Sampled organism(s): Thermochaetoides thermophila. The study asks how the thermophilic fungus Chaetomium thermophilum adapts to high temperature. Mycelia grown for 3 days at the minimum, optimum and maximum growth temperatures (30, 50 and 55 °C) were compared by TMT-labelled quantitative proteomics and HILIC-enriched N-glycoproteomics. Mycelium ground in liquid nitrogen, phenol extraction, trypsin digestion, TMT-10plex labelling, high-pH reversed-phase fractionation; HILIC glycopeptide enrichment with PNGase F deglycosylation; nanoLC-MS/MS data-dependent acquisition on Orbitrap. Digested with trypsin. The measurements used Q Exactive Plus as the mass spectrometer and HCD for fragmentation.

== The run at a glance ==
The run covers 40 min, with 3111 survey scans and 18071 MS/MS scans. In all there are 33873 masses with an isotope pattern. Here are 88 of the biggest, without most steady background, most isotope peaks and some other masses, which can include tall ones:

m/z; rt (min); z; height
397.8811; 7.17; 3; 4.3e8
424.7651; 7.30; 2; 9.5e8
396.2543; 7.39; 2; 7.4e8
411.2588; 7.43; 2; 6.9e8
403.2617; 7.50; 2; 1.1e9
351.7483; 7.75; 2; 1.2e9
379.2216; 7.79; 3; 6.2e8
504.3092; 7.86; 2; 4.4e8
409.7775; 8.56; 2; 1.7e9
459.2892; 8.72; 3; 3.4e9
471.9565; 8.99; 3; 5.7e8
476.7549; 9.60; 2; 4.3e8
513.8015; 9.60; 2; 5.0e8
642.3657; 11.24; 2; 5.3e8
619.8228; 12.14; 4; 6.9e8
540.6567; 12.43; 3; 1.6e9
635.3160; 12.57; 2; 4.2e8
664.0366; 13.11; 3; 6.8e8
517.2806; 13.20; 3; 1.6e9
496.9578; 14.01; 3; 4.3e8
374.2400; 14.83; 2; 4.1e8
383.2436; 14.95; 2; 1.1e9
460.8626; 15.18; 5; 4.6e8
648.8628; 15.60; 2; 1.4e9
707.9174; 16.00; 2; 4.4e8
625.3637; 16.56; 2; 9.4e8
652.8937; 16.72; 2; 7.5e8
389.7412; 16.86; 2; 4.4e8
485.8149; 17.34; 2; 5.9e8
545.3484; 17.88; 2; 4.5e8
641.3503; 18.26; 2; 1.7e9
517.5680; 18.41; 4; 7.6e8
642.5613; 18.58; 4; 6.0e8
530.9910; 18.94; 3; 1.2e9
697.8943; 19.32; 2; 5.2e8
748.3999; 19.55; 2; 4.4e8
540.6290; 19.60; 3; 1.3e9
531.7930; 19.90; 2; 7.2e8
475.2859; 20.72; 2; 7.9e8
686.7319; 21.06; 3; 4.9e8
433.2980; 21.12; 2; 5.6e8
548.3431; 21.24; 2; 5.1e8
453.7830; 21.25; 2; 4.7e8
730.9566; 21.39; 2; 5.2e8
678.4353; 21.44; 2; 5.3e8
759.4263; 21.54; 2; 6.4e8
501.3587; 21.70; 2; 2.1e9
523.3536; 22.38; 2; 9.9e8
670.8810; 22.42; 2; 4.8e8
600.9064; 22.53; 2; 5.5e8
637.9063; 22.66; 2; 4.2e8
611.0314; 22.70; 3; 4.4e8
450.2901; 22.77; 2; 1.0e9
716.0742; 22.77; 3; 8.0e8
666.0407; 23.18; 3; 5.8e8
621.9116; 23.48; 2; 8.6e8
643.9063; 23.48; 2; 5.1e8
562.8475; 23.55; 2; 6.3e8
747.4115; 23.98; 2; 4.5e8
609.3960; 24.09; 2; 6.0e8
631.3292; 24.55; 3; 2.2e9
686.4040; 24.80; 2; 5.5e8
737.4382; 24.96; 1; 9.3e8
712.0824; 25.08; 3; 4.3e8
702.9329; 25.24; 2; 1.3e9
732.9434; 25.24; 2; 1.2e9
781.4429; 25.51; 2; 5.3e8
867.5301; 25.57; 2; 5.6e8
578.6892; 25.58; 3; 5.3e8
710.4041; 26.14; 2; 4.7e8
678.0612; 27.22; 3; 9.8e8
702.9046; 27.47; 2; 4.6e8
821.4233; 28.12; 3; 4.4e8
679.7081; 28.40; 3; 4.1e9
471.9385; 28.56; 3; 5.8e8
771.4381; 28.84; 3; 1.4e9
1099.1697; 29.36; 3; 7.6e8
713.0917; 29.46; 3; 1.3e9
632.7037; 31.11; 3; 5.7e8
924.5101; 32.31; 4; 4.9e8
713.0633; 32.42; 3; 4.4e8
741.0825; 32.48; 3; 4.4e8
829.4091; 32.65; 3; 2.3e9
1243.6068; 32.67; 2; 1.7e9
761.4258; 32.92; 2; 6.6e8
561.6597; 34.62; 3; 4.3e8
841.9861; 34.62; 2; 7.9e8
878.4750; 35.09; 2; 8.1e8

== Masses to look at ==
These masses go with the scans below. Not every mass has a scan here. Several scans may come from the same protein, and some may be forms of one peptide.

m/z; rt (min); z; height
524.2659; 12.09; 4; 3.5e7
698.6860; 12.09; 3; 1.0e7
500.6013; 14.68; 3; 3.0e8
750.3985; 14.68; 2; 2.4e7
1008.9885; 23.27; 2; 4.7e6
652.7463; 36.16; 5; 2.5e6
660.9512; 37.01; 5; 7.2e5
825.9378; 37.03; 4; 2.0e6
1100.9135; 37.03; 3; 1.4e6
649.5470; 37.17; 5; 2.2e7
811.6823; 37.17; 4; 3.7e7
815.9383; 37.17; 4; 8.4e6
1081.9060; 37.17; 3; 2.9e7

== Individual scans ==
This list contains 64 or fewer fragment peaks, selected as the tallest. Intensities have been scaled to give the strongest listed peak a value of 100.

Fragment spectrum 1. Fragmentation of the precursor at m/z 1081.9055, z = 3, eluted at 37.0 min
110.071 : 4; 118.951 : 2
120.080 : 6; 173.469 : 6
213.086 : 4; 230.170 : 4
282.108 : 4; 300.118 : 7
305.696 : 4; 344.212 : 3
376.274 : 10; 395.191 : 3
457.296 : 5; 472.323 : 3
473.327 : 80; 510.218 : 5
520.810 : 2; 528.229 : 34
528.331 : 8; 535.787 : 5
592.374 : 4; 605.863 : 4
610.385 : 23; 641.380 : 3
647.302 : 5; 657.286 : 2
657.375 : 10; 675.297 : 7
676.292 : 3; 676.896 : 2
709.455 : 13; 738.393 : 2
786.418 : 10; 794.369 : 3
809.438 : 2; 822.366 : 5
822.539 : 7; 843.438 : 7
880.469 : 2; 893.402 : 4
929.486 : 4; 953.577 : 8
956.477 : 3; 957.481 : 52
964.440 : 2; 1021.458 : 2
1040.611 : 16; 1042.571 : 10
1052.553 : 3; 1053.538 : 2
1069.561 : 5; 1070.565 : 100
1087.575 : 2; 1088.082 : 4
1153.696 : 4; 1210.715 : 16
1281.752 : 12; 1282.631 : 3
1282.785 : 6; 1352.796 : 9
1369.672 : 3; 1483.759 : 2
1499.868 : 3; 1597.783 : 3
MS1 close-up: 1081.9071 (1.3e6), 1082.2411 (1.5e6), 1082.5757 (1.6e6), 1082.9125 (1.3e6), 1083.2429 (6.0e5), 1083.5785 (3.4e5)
Suggested sequence: (+229.16)-NIAEEGNIPDSLDFFAAGLSMIVHPK(+229.16) (confident)
From: coproporphyrinogen oxidase (CTHT_0005000, G0RY10, Chaetomium thermophilum)
Peaks accounted for: b8 (1070.565), y2 (473.327), b7 (957.481), int PDSLD (528.229), y3 (610.385), y9 (1210.715), y7 (1040.611), y4 (709.455), y10 (1281.752), b4 (657.375), y1 (376.274), b5 (786.418), a8 (1042.571), y11 (1352.796), y6 (953.577), b3 (528.331), y5 (822.539), b6 (843.438), int PDS (300.118), int PDSLDF (675.297), immonium F (120.080), b2 (457.296), a7 (929.486), int PD (213.086), y3-H2O (592.374), immonium H (110.071), y3++ (305.696), y18++ isotope (1088.082), int PDS-H2O (282.108), whole tag (230.170), y8 (1153.696), y9++ (605.863), y12 (1499.868), b8-H2O (1052.553), b13 (1597.783), b1 (344.212), b11 (1369.672), y10++ (641.380), y7++ (520.810), b8-NH3 (1053.538), y18++ (1087.575), y11++ (676.896)

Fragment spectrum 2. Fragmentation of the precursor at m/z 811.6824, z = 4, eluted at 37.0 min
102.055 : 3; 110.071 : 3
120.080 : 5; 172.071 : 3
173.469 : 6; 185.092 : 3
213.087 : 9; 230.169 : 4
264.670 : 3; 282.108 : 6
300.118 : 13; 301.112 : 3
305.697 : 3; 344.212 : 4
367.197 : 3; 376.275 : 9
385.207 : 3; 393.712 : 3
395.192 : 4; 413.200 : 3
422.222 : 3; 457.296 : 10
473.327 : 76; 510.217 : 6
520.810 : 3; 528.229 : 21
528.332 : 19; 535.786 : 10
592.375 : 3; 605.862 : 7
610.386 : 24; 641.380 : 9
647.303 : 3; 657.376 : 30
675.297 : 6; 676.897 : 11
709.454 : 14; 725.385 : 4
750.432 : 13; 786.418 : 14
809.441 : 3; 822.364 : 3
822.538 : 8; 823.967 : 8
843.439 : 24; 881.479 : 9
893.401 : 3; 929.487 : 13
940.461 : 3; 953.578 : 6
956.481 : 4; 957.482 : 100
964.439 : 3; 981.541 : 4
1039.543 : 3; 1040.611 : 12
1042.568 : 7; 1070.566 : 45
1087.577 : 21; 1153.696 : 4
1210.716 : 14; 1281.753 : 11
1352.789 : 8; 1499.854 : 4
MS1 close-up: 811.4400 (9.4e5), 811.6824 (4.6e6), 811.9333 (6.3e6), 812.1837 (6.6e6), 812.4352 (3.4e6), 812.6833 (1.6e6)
The same neutral mass as scan 1, in a different charge state and at about the same time. The peaks in common include that scan's y9, y9++, y10, y10++, y11, y11++, y12 and y18++.
Suggested sequence: (+229.16)-NIAEEGNIPDSLDFFAAGLSMIVHPK(+229.16) (confident)
From: coproporphyrinogen oxidase (CTHT_0005000, G0RY10, Chaetomium thermophilum)
Peaks accounted for: b7 (957.482), y2 (473.327), b8 (1070.566), b4 (657.376), y3 (610.386), b6 (843.439), int PDSLD (528.229), y18++ (1087.577), b3 (528.332), y4 (709.454), b5 (786.418), y9 (1210.716), y12++ (750.432), a7 (929.487), int PDS (300.118), y7 (1040.611), y11++ (676.897), y10 (1281.753), b2 (457.296), y14++ (881.479), y1 (376.275), y10++ (641.380), int PD (213.087), y5 (822.538), y11 (1352.789), y13++ (823.967), y9++ (605.862), a8 (1042.568), int PDSLDF (675.297), int PDS-H2O (282.108), y6 (953.578), immonium F (120.080), y18+++ (725.385), b1 (344.212), y12 (1499.854), y8 (1153.696), whole tag (230.169), y16++ (981.541), y3-H2O (592.375), immonium H (110.071), int IPDS (413.200), int GN (172.071), y3++ (305.697), immonium E (102.055), int EGN (301.112), int PD-CO (185.092), b7-NH3 (940.461), y7++ (520.810)

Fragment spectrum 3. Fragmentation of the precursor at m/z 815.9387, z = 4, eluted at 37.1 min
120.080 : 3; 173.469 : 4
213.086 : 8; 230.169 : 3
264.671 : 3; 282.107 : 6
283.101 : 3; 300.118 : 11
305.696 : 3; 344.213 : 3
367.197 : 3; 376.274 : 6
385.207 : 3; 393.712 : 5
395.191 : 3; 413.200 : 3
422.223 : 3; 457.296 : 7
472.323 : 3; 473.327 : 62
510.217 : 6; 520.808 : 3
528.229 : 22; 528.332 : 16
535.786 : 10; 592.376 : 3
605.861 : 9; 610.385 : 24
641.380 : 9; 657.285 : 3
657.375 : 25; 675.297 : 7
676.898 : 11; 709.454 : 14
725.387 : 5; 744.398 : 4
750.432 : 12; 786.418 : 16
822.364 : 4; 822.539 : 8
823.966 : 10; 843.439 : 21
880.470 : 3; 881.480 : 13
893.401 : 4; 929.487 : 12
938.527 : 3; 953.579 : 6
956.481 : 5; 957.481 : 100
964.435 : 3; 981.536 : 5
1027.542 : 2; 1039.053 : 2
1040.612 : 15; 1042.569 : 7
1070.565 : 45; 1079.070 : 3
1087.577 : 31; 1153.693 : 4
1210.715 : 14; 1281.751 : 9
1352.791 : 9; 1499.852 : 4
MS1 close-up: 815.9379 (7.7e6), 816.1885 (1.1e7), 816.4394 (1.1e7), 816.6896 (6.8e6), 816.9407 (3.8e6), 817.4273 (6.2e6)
Suggested sequence: (+229.16)-NIAEEGNIP(+15.99)DSLDFFAAGLSMIVHPK(+229.16) via the M+1 peak (fairly confident)
From: coproporphyrinogen oxidase (CTHT_0005000, G0RY10, Chaetomium thermophilum)
Peaks accounted for: b7 (957.481), y2 (473.327), b8 (1070.565), b4 (657.375), y3 (610.385), b6 (843.439), b5 (786.418), b3 (528.332), y7 (1040.612), y9 (1210.715), y4 (709.454), y14++ (881.480), y12++ (750.432), a7 (929.487), y11++ (676.898), y13++ (823.966), y9++ (605.861), y10++ (641.380), y10 (1281.751), y11 (1352.791), y5 (822.539), a8 (1042.569), b2 (457.296), y6 (953.579), y1 (376.274), y16++ (981.536), y12 (1499.852), y8 (1153.693), y7++ (520.808), y3-H2O (592.376), y3++ (305.696), immonium F (120.080), whole tag (230.169), b1 (344.213), y17++ (1039.053)

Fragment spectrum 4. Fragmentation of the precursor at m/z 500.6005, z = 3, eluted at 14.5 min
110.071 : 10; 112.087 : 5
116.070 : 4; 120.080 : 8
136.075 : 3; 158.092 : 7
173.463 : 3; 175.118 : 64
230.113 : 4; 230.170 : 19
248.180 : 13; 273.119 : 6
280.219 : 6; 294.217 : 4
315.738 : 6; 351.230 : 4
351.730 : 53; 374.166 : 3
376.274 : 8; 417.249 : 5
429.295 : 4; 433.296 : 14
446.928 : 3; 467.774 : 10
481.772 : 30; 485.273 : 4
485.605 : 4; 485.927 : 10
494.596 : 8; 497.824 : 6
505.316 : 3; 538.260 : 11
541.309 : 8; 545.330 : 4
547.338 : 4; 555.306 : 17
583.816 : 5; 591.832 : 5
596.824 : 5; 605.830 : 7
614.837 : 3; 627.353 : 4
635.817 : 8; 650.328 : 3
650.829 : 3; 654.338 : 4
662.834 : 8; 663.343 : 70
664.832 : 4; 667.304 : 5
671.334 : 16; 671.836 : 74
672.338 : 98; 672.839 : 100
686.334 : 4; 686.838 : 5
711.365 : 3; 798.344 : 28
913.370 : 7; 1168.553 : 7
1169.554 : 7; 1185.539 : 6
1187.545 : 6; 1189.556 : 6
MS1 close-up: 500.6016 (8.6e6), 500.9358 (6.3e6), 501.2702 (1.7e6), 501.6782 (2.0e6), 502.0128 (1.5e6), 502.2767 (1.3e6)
Suggested sequence: (+229.16)-K(+229.16)DMEFTDR (confident)
From: coproporphyrinogen oxidase (CTHT_0005000, G0RY10, Chaetomium thermophilum)
Peaks accounted for: b7++ (663.343), y1 (175.118), b2++ (351.730), b4++ (481.772), y6 (798.344), whole tag (230.170), b5++ (555.306), y4 (538.260), immonium F (120.080), p-H2O+++ (494.596), y7 (913.370), b6++ (605.830), y1-NH3 (158.092), y2-NH3 (273.119), immonium R-NH3 (112.087), y5 (667.304), b3++ (417.249), b6-H2O++ (596.824), b7-H2O++ (654.338), b1++ (294.217), y3-NH3 (374.166)

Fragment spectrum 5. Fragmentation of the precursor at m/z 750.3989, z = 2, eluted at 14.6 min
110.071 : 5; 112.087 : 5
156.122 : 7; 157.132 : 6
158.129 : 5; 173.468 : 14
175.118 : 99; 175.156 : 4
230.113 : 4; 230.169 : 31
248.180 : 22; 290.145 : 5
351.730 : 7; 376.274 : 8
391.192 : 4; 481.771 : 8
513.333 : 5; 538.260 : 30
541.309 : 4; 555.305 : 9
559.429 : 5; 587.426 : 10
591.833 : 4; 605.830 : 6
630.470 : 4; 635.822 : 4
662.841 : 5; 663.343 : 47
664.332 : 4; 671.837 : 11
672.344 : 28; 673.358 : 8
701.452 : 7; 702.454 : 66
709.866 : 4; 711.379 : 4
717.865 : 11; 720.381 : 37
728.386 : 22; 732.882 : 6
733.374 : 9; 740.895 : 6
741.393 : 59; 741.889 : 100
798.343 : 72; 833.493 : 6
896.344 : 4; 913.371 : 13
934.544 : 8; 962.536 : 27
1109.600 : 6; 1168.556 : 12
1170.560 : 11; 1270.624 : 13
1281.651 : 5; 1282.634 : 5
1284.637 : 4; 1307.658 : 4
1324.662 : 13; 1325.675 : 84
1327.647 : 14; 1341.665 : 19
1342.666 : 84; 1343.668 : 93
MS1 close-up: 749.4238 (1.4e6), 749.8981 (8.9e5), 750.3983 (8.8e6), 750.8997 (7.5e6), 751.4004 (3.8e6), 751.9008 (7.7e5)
Same neutral mass as scan 4, at another charge and at about the same time. Recurring here: scan 4's b4++, b5++, b6++, b7++, y1, y4, y6 and y7.
Suggested sequence: (+229.16)-K(+229.16)DMEFTDR (confident)
From: coproporphyrinogen oxidase (CTHT_0005000, G0RY10, Chaetomium thermophilum)
Peaks accounted for: p-NH3++ (741.889), y1 (175.118), b7 (1325.675), y6 (798.343), b2 (702.454), p-H2O++ (741.393), b7++ (663.343), whole tag (230.169), y4 (538.260), b4 (962.536), y7 (913.371), b1 (587.426), b5++ (555.305), b4++ (481.771), a4 (934.544), b5 (1109.600), b6++ (605.830), b3 (833.493), y2 (290.145), a1 (559.429), immonium R-NH3 (112.087), y3 (391.192), y7-NH3 (896.344), b7-H2O (1307.658)

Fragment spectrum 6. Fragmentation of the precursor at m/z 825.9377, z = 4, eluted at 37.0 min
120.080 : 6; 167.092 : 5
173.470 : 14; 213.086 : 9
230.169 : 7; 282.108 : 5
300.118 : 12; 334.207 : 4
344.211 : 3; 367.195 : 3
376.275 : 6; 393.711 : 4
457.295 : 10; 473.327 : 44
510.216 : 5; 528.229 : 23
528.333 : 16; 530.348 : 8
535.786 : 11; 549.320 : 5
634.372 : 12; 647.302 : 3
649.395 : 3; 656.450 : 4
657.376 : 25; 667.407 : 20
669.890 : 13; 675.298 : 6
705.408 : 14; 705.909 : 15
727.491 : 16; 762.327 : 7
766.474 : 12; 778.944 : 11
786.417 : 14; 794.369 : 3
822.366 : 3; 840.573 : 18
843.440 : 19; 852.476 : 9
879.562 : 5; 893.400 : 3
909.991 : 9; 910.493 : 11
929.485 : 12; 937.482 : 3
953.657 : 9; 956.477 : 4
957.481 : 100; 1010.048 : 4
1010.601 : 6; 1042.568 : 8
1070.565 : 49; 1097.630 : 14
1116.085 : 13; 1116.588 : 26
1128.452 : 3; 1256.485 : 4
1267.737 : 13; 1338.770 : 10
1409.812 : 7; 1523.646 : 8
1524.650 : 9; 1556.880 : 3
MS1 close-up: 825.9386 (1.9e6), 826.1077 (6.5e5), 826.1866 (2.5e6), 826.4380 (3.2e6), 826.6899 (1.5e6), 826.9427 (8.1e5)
Relative to scan 2, the neutral mass is about 57.02 Da heavier. The peaks in common include scan 2's b3, b4, b5, b6, b7, b8, y1 and y2. Shifted by that mass, divided by the ion's charge: that scan's y3 to 667.407, y3++ to 334.207, y4 to 766.474, y5 to 879.562, y6 to 1010.601.
Suggested sequence: (+229.16)-NIAEEGNIPDSLDFFAAGLSMIVH(+57.02)PK(+229.16) (leaning)
From: coproporphyrinogen oxidase (CTHT_0005000, G0RY10, Chaetomium thermophilum), if the peptide is right
Peaks accounted for: b7 (957.481), b8 (1070.565), y2 (473.327), y18++ isotope (1116.588), b4 (657.376), int PDSLD (528.229), y3 (667.407), b6 (843.440), b3 (528.333), y11++ isotope (705.909), y7 (1097.630), y11++ (705.408), b5 (786.417), y18++ (1116.085), y9 (1267.737), y10++ (669.890), a7 (929.485), y9++ (634.372), y4 (766.474), int PDS (300.118), y14++ isotope (910.493), y12++ (778.944), b2 (457.295), y10 (1338.770), int PD (213.086), y13++ (852.476), y14++ (909.991), a8 (1042.568), whole tag (230.169), y11 (1409.812), y1 (376.275), y6 (1010.601), immonium F (120.080), int PDSLDF (675.298), y7++ (549.320), int PDS-H2O (282.108), y5 (879.562), y3++ (334.207), y16++ (1010.048), y12 (1556.880), b1 (344.211), y3-H2O (649.395)

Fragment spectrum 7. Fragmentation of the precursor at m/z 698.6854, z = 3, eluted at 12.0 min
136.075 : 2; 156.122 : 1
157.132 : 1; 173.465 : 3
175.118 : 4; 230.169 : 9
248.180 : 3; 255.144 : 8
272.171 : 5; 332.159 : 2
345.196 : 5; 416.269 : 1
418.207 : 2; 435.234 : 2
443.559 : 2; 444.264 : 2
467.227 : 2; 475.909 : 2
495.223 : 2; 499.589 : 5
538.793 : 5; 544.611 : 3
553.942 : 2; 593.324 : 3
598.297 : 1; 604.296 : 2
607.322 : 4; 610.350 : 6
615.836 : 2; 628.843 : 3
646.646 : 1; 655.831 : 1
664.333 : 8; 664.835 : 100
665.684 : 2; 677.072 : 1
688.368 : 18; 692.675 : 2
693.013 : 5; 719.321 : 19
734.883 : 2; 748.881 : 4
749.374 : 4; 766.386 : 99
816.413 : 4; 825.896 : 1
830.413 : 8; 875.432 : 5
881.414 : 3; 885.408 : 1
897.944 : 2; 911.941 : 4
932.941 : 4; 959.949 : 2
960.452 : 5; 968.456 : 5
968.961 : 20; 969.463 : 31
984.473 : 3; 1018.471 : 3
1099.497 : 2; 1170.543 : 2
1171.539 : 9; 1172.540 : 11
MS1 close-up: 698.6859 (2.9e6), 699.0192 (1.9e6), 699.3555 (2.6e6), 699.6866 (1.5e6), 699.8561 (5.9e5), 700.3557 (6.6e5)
Suggested sequence: (+229.16)-DVC(+57.02)DK(+229.16)HDPAYYPR (confident)
From: coproporphyrinogen oxidase (CTHT_0005000, G0RY10, Chaetomium thermophilum)
Peaks accounted for: b7++ (664.835), y6 (766.386), b4 (719.321), y9++ (688.368), whole tag (230.169), b10++ (830.413), y2-NH3 (255.144), int DK(+229.16)H (610.350), b1 (345.196), y12++ (875.432), p-NH3+++ (693.013), y2 (272.171), b5++ (538.793), b6++ (607.322), b11++ (911.941), b9++ (748.881), y1 (175.118), y7 (881.414), y8 (1018.471), immonium Y (136.075), p-H2O+++ (692.675), y3 (435.234), int PAY (332.159), y3-NH3 (418.207), int PAYY (495.223), b2 (444.264), b3 (604.296), y11++ (825.896), y4 (598.297), b7-H2O++ (655.831), a2 (416.269)

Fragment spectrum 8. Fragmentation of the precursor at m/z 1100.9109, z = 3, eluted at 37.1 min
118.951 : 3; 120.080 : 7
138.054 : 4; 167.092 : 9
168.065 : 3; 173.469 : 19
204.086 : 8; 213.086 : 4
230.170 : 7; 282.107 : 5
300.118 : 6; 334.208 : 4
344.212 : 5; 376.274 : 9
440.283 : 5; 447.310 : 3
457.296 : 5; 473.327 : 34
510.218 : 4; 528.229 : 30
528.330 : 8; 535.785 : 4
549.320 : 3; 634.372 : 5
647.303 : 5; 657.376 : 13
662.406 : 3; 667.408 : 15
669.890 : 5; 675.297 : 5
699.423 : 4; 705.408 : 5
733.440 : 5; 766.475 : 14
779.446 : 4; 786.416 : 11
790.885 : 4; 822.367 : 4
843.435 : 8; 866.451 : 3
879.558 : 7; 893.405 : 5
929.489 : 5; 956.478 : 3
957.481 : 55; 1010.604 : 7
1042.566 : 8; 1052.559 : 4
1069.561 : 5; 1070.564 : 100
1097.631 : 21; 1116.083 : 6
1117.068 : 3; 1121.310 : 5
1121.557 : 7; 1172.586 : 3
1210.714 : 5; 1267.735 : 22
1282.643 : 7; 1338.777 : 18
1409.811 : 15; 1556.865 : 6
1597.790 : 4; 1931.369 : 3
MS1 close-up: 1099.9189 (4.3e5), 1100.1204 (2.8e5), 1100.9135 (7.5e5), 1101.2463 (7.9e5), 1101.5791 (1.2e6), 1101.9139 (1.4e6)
Compared with scan 2, this peptide measures about 57.01 Da heavier. The peaks in common include that scan's b3, b4, b5, b6, b7, b8, y1 and y2. Moved by the same mass, divided by the ion's charge: that scan's y3 to 667.408, y3++ to 334.208, y4 to 766.475, y5 to 879.558, y6 to 1010.604.
Suggested sequence: (+229.16)-NIAEEGNIPDSLDFFAAGLSMIVH(+57.02)PK(+229.16) (fairly confident)
From: coproporphyrinogen oxidase (CTHT_0005000, G0RY10, Chaetomium thermophilum)
Peaks accounted for: b8 (1070.564), b7 (957.481), y2 (473.327), int PDSLD (528.229), y9 (1267.735), y7 (1097.631), y10 (1338.777), y3 (667.408), y11 (1409.811), y4 (766.475), b4 (657.376), b5 (786.416), y1 (376.274), b6 (843.435), a8 (1042.566), b3 (528.330), immonium F (120.080), whole tag (230.170), b10 (1282.643), y5 (879.558), y6 (1010.604), y18++ (1116.083), y12 (1556.865), int PDS (300.118), y11++ (705.408), y8 (1210.714), y10++ (669.890), y5++ (440.283), int PDS-H2O (282.107), y9++ (634.372), a7 (929.489), int PDSLDF (675.297), b1 (344.212), b2 (457.296), b8-H2O (1052.559), b13 (1597.790), y3++ (334.208), int PD (213.086), y7++ (549.320)

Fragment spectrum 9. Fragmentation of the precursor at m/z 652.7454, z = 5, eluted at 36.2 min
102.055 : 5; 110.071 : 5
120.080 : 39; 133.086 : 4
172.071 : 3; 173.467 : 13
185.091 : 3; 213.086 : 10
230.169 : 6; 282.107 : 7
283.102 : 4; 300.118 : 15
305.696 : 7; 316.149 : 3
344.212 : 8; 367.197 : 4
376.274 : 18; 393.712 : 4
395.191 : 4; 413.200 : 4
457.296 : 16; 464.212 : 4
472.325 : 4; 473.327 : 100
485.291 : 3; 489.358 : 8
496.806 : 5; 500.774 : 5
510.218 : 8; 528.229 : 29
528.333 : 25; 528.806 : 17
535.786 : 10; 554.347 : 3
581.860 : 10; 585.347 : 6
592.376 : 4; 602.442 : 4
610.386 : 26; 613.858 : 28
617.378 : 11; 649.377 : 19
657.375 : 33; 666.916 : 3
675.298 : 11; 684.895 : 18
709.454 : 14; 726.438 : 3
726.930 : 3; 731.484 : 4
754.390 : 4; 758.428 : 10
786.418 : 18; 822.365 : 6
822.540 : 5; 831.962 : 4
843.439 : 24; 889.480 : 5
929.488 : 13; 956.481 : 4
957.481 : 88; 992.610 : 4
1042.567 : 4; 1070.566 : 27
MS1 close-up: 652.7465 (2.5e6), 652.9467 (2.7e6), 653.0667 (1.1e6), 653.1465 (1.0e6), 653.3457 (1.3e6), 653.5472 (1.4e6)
Against scan 2, the neutral mass is about 15.99 Da heavier. Recurring here: that scan's b7, b8, y1, y2, y3, y3++, y4 and y5. Moved by the same mass, divided by the ion's charge: scan 2's y7++ to 528.806, y9++ to 613.858, y10++ to 649.377, y11++ to 684.895, y12++ to 758.428.
Suggested sequence: (+229.16)-NIAEEGNIPDSLDFFAAGLSM(+15.99)IVHPK(+229.16) (confident)
From: coproporphyrinogen oxidase (CTHT_0005000, G0RY10, Chaetomium thermophilum)
Peaks accounted for: y2 (473.327), b7 (957.481), immonium F (120.080), b4 (657.375), int PDSLD (528.229), y9++ (613.858), b8 (1070.566), y3 (610.386), b3 (528.333), b6 (843.439), y10++ (649.377), y11++ (684.895), y1 (376.274), b5 (786.418), y7++ (528.806), b2 (457.296), int PDS (300.118), y4 (709.454), a7 (929.488), int PDSLDF (675.298), y10-CH4SO++ (617.378), y12++ (758.428), int PD (213.086), y9-CH4SO++ (581.860), b1 (344.212), y3++ (305.696), int PDS-H2O (282.107), y8++ (585.347), whole tag (230.169), y7-CH4SO++ (496.806), immonium H (110.071), y14++ (889.480), y5 (822.540), immonium E (102.055), y13++ (831.962), y3-H2O (592.376), a8 (1042.567), int IPDS (413.200), y7-CH4SO (992.610), int GN (172.071), int DSL (316.149), int PD-CO (185.091), y6++ (485.291)

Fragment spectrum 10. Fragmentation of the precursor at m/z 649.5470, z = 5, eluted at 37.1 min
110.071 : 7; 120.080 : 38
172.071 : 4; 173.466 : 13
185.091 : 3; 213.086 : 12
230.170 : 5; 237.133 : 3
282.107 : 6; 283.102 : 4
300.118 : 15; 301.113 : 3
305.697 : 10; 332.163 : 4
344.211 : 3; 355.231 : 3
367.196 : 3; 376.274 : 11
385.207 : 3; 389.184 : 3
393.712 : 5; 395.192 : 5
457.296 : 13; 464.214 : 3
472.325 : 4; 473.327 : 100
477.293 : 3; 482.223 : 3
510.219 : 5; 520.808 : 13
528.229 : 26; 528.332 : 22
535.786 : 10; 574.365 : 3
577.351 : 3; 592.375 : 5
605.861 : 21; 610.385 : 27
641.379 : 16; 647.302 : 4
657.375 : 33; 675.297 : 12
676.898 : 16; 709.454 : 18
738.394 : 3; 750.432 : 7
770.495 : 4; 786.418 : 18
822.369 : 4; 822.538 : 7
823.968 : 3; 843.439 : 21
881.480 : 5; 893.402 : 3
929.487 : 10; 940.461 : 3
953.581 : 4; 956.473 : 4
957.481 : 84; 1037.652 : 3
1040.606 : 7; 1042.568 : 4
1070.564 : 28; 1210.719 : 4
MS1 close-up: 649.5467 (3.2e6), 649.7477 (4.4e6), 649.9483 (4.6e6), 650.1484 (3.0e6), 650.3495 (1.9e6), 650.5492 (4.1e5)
Same neutral mass as scan 2, at another charge and at about the same time. Shared peaks include scan 2's y7++, y9, y9++, y10++, y11++, y12++, y13++ and y14++.
Suggested sequence: (+229.16)-NIAEEGNIPDSLDFFAAGLSMIVHPK(+229.16) (confident)
From: coproporphyrinogen oxidase (CTHT_0005000, G0RY10, Chaetomium thermophilum)
Peaks accounted for: y2 (473.327), b7 (957.481), immonium F (120.080), b4 (657.375), b8 (1070.564), y3 (610.385), int PDSLD (528.229), b3 (528.332), b6 (843.439), y9++ (605.861), b5 (786.418), y4 (709.454), y10++ (641.379), y11++ (676.898), int PDS (300.118), y7++ (520.808), b2 (457.296), int PD (213.086), int PDSLDF (675.297), y1 (376.274), y3++ (305.697), a7 (929.487), y5 (822.538), y7 (1040.606), y12++ (750.432), immonium H (110.071), int PDS-H2O (282.107), y3-H2O (592.375), whole tag (230.170), y14++ (881.480), y6 (953.581), y9 (1210.719), int LSM (332.163), int EGN-H2O (283.102), a8 (1042.568), int GN (172.071), y8++ (577.351), y13++ (823.968), y6++ (477.293), b1 (344.211), b7-NH3 (940.461), int EGN (301.113), int PD-CO (185.091), int GLSM (389.184), y4++ (355.231), int VH (237.133)

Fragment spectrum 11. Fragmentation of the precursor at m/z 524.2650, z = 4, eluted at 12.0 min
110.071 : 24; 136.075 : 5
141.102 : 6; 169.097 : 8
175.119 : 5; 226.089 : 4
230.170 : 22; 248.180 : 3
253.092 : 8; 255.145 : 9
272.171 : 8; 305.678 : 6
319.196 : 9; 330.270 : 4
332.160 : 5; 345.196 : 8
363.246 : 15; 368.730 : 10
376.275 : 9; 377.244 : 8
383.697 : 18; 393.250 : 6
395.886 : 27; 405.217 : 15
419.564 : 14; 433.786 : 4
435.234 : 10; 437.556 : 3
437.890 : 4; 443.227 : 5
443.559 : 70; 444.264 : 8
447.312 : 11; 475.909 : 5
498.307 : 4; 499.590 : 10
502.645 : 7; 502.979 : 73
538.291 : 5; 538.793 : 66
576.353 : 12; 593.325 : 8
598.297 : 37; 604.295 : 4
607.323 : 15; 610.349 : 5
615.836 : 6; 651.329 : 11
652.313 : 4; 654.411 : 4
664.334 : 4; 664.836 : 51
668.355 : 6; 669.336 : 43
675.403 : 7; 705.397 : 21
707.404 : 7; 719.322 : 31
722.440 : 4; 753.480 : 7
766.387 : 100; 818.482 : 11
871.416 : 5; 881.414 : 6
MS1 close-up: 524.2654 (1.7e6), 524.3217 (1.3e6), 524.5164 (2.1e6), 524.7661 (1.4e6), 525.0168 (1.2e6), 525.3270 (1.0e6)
The same neutral mass as scan 7, at another charge and at about the same time. Shared peaks include scan 7's b6++, b7++, y1, y2, y3, y4, y6 and y7.
Suggested sequence: (+229.16)-DVC(+57.02)DK(+229.16)HDPAYYPR (confident)
From: coproporphyrinogen oxidase (CTHT_0005000, G0RY10, Chaetomium thermophilum)
Peaks accounted for: y6 (766.387), b7+++ (443.559), b5++ (538.793), b7++ (664.836), y5 (669.336), y4 (598.297), b4 (719.322), immonium H (110.071), whole tag (230.170), y6++ (383.697), b6+++ (405.217), b6++ (607.323), b9+++ (499.590), y3 (435.234), y2-NH3 (255.145), b1 (345.196), b2 (444.264), y2 (272.171), int HD (253.092), int PA (169.097), int K(+229.16)HDP (707.404), y7 (881.414), int PA-CO (141.102), int PAY (332.160), int DK(+229.16)H (610.349), immonium Y (136.075), b8+++ (475.909), y1 (175.119), y5-NH3 (652.313), b3 (604.295)

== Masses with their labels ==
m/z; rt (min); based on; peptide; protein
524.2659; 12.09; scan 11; (+229.16)-DVC(+57.02)DK(+229.16)HDPAYYPR; coproporphyrinogen oxidase (G0RY10)
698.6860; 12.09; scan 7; (+229.16)-DVC(+57.02)DK(+229.16)HDPAYYPR; coproporphyrinogen oxidase (G0RY10)
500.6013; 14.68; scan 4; (+229.16)-K(+229.16)DMEFTDR; coproporphyrinogen oxidase (G0RY10)
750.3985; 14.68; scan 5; (+229.16)-K(+229.16)DMEFTDR; coproporphyrinogen oxidase (G0RY10)
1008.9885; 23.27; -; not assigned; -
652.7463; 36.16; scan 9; (+229.16)-NIAEEGNIPDSLDFFAAGLSM(+15.99)IVHPK(+229.16); coproporphyrinogen oxidase (G0RY10)
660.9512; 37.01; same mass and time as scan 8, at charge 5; (+229.16)-NIAEEGNIPDSLDFFAAGLSMIVH(+57.02)PK(+229.16); coproporphyrinogen oxidase (G0RY10)
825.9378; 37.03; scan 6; (+229.16)-NIAEEGNIPDSLDFFAAGLSMIVH(+57.02)PK(+229.16) (uncertain); coproporphyrinogen oxidase (G0RY10), if the peptide is right
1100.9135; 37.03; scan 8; (+229.16)-NIAEEGNIPDSLDFFAAGLSMIVH(+57.02)PK(+229.16); coproporphyrinogen oxidase (G0RY10)
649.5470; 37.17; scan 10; (+229.16)-NIAEEGNIPDSLDFFAAGLSMIVHPK(+229.16); coproporphyrinogen oxidase (G0RY10)
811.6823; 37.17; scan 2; (+229.16)-NIAEEGNIPDSLDFFAAGLSMIVHPK(+229.16); coproporphyrinogen oxidase (G0RY10)
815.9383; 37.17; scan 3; (+229.16)-NIAEEGNIP(+15.99)DSLDFFAAGLSMIVHPK(+229.16) via the M+1 peak; coproporphyrinogen oxidase (G0RY10)
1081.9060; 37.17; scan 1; (+229.16)-NIAEEGNIPDSLDFFAAGLSMIVHPK(+229.16); coproporphyrinogen oxidase (G0RY10)

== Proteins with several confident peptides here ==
- Scans 1, 2, 3, 4, 5, 7, 8, 9, 10 and 11: 3 peptides of coproporphyrinogen oxidase (CTHT_0005000, G0RY10, Chaetomium thermophilum). These scans cover residues 103-128, 184-196 and 257-264 of its 337 residues. Scan 6 may belong here too.